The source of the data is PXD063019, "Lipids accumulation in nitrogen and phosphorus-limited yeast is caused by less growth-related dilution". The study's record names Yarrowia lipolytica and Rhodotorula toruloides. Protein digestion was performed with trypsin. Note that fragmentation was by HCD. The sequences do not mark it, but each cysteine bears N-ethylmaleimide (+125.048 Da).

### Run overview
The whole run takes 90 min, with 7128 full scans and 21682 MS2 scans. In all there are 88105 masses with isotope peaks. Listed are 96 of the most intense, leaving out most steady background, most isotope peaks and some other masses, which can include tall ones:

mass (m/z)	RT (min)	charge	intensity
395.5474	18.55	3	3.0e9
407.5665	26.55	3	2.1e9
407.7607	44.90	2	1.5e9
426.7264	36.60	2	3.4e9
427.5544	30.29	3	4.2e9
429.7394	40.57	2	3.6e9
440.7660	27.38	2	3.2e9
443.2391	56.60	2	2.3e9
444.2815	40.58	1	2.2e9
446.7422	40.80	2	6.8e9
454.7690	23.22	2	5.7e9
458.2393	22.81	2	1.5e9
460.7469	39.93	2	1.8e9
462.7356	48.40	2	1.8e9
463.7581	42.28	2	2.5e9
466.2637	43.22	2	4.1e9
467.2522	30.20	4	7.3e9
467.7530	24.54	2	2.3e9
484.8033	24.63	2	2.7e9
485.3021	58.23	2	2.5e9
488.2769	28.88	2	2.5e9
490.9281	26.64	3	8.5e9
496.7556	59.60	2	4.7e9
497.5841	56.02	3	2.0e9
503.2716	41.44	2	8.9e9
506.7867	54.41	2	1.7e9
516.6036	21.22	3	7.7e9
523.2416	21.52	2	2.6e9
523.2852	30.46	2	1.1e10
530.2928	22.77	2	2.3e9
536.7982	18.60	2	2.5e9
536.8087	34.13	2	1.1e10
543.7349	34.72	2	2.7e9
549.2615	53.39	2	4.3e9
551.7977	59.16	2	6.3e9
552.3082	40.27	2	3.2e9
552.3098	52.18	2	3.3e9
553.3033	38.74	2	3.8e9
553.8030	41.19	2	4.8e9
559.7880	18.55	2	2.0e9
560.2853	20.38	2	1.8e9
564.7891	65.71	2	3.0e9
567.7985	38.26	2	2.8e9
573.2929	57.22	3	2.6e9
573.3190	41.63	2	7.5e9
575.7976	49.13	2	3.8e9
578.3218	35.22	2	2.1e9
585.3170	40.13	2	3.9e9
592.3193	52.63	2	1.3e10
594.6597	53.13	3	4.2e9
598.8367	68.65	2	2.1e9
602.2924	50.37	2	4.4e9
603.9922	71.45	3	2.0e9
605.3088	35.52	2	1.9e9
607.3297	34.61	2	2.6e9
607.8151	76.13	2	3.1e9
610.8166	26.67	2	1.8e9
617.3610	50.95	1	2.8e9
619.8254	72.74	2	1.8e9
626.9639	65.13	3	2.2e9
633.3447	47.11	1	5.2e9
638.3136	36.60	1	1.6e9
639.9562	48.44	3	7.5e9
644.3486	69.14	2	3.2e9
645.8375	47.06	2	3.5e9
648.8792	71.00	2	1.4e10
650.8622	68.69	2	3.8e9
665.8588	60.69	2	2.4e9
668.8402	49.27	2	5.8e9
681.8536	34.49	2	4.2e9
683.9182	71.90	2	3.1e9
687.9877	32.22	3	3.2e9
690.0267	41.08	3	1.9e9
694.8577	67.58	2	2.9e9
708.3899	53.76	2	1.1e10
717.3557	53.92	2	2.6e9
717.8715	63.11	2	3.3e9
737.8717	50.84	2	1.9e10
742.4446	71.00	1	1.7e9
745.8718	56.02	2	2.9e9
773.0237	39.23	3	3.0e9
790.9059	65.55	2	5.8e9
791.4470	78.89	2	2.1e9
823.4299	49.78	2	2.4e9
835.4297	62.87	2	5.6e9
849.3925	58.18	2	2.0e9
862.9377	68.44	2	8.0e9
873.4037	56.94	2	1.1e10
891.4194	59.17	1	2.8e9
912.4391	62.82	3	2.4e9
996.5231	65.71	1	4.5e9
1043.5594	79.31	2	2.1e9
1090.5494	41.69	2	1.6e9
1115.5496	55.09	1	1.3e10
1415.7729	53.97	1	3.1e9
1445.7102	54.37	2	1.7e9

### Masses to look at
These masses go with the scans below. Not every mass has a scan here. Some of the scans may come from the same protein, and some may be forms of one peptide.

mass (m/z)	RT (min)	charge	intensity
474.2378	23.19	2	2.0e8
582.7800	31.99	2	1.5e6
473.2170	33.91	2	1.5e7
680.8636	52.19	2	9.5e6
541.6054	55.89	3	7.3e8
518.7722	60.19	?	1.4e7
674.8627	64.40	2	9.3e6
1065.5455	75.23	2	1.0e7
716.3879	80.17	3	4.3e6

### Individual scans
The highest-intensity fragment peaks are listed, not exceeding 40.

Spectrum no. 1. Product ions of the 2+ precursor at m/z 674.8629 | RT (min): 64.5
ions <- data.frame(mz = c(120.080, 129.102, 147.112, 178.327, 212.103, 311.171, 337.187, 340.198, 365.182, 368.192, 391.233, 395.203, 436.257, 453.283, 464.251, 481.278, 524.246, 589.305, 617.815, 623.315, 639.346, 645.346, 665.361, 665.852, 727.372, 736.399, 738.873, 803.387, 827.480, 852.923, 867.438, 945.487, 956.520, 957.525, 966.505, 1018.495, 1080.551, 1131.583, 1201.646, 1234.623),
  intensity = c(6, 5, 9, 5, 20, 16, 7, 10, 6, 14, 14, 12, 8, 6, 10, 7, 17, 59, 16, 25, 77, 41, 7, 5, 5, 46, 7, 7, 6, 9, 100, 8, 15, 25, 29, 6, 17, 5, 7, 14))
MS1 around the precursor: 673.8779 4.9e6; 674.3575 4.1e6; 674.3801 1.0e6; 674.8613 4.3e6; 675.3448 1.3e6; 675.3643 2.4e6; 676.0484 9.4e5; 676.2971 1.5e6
Proposed peptide: IGPNVMLVEGYR via the M+1 peak
Chance of being right: 0.90
Annotated peaks: {"y7": 867.438, "y10²⁺": 589.305, "y6": 736.399, "y8": 966.505, "y5": 623.315, "int(PN)": 212.103, "y4": 524.246, "y9": 1080.551, "int(PNV)": 311.171, "y11²⁺": 617.815, "int(GPNV)": 368.192, "y11": 1234.623, "y3": 395.203, "b5-NH3": 464.251, "b5": 481.278, "a5": 453.283, "b4-NH3": 365.182}

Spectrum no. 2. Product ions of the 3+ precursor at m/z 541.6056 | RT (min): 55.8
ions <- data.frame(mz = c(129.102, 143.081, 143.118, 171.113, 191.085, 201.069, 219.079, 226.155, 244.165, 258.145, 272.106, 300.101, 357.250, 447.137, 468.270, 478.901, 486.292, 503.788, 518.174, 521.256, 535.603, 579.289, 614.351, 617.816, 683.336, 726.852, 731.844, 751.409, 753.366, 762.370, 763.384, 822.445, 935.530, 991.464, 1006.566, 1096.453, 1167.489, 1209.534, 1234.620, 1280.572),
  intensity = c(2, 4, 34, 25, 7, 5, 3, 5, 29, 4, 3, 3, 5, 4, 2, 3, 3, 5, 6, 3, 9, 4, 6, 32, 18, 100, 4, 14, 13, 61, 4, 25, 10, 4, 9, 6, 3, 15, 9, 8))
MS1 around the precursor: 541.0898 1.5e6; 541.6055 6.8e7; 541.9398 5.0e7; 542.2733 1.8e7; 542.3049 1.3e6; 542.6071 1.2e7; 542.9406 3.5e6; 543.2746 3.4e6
Proposed peptide: VASMCAIAHQELPK
Chance of being right: 0.99
Annotated peaks: {"y12²⁺": 726.852, "y13²⁺": 762.370, "a2": 143.118, "y10²⁺": 617.816, "y2": 244.165, "b2": 171.113, "y7": 822.445, "y11²⁺": 683.336, "y6": 751.409, "y13-H2O²⁺": 753.366, "y8": 935.530, "y10": 1234.620, "y9": 1006.566, "precursor-H2O³⁺": 535.603, "int(SM-CO)": 191.085, "y5": 614.351, "int(ASMC)": 518.174, "int(SM-H2O)": 201.069, "y2-H2O": 226.155, "y3": 357.250, "y9²⁺": 503.788, "int(SMC)": 447.137, "b3": 258.145, "int(CA-CO)": 272.106, "int(CA)": 300.101, "int(SM)": 219.079, "y4": 486.292, "y1-H2O": 129.102, "y8²⁺": 468.270}

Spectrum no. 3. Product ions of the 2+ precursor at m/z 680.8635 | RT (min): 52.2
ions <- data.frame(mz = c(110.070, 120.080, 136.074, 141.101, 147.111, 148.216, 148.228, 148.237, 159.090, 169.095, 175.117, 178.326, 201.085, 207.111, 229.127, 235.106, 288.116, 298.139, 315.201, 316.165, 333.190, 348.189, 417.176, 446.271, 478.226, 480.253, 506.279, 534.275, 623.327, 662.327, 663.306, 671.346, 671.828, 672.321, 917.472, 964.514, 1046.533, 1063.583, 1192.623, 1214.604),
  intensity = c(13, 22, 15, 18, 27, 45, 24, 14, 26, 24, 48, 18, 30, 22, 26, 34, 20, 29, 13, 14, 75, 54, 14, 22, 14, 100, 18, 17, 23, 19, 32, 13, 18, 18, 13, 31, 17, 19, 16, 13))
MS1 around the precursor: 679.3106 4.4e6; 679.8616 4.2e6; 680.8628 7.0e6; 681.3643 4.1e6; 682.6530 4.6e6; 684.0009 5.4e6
Proposed peptide: no reliable match

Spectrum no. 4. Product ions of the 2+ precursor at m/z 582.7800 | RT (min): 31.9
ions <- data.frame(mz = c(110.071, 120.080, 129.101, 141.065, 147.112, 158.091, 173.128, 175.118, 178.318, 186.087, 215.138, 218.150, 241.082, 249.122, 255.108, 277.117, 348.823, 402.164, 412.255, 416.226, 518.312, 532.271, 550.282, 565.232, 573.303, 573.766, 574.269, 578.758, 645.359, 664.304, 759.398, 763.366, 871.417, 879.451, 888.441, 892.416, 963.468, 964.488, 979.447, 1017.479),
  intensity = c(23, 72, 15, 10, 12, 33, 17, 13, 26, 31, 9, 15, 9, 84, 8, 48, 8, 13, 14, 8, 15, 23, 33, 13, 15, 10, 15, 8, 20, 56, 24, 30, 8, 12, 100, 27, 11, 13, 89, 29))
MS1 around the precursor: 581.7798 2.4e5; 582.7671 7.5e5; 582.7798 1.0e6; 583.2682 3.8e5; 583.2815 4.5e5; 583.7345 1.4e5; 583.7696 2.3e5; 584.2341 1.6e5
Proposed peptide: FEENLNEAAK
Chance of being right: 0.99
Annotated peaks: {"y8": 888.441, "a2": 249.122, "F immonium": 120.080, "b2": 277.117, "y9": 1017.479, "y7": 759.398, "y5": 532.271, "y6": 645.359, "y1-H2O": 129.101, "y2": 218.150, "precursor-NH3²⁺": 574.269, "y1": 147.112, "precursor-H2O²⁺": 573.766, "y8-NH3": 871.417}
Probably co-isolated: NASEVSSWER (2+), giving y1 175.118, b2 186.087, b4 402.164, y5 664.304, y7 892.416, y8 979.447

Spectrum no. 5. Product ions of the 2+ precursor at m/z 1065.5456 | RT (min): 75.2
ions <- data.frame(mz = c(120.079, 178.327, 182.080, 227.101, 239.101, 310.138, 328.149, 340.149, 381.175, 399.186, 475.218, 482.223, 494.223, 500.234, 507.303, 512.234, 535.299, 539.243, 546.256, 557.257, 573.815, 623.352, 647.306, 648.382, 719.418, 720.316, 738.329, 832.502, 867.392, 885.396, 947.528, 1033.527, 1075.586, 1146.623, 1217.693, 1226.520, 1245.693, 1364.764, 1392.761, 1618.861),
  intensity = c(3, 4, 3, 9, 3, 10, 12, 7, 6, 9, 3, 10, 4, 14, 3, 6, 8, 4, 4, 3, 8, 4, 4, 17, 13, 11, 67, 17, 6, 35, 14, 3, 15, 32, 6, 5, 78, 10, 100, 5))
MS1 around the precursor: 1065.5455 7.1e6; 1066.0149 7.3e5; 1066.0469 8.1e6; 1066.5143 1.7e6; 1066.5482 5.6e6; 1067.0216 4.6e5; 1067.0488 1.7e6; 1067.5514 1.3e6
Proposed peptide: VLQGHIAIDQAVFPETATGY
Chance of being right: 0.99
Annotated peaks: {"b13": 1392.761, "b12": 1245.693, "y7": 738.329, "y8": 885.396, "b11": 1146.623, "b8": 832.502, "b6": 648.382, "b10": 1075.586, "b9": 947.528, "int(PETAT)": 500.234, "b7": 719.418, "int(PET)": 328.149, "y7-H2O": 720.316, "a13": 1364.764, "int(PET-H2O)": 310.138, "int(PETA)": 399.186, "int(PE)": 227.101, "b11²⁺": 573.815, "b5": 535.299, "y3": 340.149, "a12": 1217.693, "y5": 512.234, "y8-H2O": 867.392, "b15": 1618.861, "y5-H2O": 494.223, "b12²⁺": 623.352, "y1": 182.080, "a5": 507.303, "y2": 239.101, "int(PETATG)": 557.257, "F immonium": 120.079, "int(FPET)": 475.218}

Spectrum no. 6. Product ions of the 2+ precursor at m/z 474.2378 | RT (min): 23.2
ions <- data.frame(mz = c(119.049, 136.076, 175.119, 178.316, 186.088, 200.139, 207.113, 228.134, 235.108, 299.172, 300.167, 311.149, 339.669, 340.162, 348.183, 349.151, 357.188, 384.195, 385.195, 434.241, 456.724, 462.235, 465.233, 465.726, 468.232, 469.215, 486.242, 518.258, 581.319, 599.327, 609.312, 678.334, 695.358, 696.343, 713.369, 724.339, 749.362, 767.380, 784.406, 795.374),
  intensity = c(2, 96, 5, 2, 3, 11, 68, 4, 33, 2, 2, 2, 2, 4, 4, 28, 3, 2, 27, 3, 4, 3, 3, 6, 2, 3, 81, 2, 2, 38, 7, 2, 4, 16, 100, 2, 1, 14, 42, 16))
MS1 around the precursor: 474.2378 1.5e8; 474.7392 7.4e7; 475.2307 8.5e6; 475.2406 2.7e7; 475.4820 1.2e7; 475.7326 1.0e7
Proposed peptide: YANLTGH[+15.9949]R
Chance of being right: 0.75
Annotated peaks: {"y6": 713.369, "Y immonium": 136.076, "y4": 486.242, "a2": 207.113, "y7": 784.406, "y5": 599.327, "b2": 235.108, "b3": 349.151, "y3": 385.195, "y6-NH3": 696.343, "y7-NH3": 767.380, "int(NL-CO)": 200.139, "precursor-NH3²⁺": 465.726, "y1": 175.119, "y6-H2O²⁺": 348.183, "int(NL)": 228.134, "y6-H2O": 695.358, "int(AN)": 186.088, "b4": 462.235, "precursor-H2O²⁺": 465.233, "a4": 434.241, "y4-NH3": 469.215, "y6²⁺": 357.188, "y5²⁺": 300.167, "y4-H2O": 468.232, "y5-H2O": 581.319, "y2-NH3": 311.149, "int(ANL)": 299.172, "y7-NH3²⁺": 384.195}

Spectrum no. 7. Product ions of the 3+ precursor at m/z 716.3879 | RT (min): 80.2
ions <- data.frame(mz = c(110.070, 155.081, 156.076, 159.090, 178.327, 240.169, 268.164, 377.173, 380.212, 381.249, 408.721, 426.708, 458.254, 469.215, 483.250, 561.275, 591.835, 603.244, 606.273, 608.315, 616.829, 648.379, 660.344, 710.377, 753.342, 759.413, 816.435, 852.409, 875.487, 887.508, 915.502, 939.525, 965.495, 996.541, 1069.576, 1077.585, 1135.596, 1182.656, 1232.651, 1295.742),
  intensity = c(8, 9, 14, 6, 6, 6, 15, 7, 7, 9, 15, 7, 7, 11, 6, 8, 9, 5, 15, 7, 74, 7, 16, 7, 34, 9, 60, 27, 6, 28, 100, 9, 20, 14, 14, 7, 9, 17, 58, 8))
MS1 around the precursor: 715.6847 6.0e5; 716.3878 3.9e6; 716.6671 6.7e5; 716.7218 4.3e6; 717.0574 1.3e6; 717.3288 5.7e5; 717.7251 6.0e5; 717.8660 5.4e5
Proposed peptide: RAGFEVVGVPGLLVFHAQNH
Chance of being right: 0.99
Annotated peaks: {"b9": 915.502, "y11²⁺": 616.829, "b8": 816.435, "y11": 1232.651, "y6": 753.342, "a9": 887.508, "y7": 852.409, "y8": 965.495, "b12": 1182.656, "b6": 660.344, "y5": 606.273, "int(PGL)": 268.164, "b8²⁺": 408.721, "b11": 1069.576, "b19²⁺": 996.541, "y1": 156.076, "y4": 469.215, "int(PGLL)": 381.249, "b12²⁺": 591.835, "y10": 1135.596, "b18²⁺": 939.525, "int(PG)": 155.081, "b7": 759.413, "b5": 561.275, "H immonium": 110.070, "b13": 1295.742, "y7²⁺": 426.708, "precursor-H2O³⁺": 710.377, "y11-NH3²⁺": 608.315, "b13²⁺": 648.379, "b7²⁺": 380.212, "b9²⁺": 458.254, "y6²⁺": 377.173, "y8²⁺": 483.250, "b17²⁺": 875.487}

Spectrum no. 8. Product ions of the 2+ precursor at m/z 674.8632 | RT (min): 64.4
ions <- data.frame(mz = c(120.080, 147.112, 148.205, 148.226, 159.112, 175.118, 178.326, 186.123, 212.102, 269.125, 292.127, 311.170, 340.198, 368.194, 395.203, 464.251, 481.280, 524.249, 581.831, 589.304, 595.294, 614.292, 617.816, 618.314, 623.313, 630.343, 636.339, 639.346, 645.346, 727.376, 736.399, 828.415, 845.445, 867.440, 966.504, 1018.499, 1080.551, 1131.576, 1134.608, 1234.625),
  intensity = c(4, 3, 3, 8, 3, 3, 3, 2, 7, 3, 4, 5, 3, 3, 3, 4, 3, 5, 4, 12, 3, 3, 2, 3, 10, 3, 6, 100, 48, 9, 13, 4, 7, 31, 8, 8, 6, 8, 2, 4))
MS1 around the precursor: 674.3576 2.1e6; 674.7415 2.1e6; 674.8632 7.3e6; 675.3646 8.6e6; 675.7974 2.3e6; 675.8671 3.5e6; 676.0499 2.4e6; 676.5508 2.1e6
Proposed peptide: IGPNVMLVEGYR via the M+1 peak
Chance of being right: 0.90
Annotated peaks: {"y7": 867.440, "y6": 736.399, "y10²⁺": 589.304, "y5": 623.313, "y8": 966.504, "y9": 1080.551, "y4": 524.249, "int(PNV)": 311.170, "b5-NH3": 464.251, "y11": 1234.625, "b5": 481.280, "y3": 395.203, "int(GPNV)": 368.194, "y11²⁺ iso1": 618.314, "b6-NH3": 595.294, "int(GPN)": 269.125, "y1": 175.118, "y11²⁺": 617.816}

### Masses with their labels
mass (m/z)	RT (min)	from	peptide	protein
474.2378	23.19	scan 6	YANLTGH[+15.9949]R (uncertain)	Complex III subunit 7 (A0A2T0A7X4), if the peptide is right
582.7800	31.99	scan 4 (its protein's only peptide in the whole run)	FEENLNEAAK	RHTO0S11e06964g1_1 (A0A061BG76) (rests on one peptide)
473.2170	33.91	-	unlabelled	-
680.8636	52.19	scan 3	unlabelled	-
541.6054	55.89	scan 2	VASMCAIAHQELPK	Complex III subunit 7 (A0A2T0A7X4)
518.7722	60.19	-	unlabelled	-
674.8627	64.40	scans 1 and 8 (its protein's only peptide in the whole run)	IGPNVMLVEGYR via the M+1 peak	Anp1-domain containing protein (A0A0K3CLU7) (rests on one peptide)
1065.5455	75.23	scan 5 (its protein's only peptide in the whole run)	VLQGHIAIDQAVFPETATGY	Creatinase/aminopeptidase (A0A2T0A2N5) (rests on one peptide)
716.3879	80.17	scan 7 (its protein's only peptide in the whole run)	RAGFEVVGVPGLLVFHAQNH	Anp1-domain containing protein (A0A0K3CLU7) (rests on one peptide)

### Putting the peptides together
- Scans 1, 7 and 8: 2 peptides of Anp1-domain containing protein (FGENESH: predicted gene_10.108, A0A0K3CLU7). These scans cover residues 258-269 and 333-352 of its 352 residues.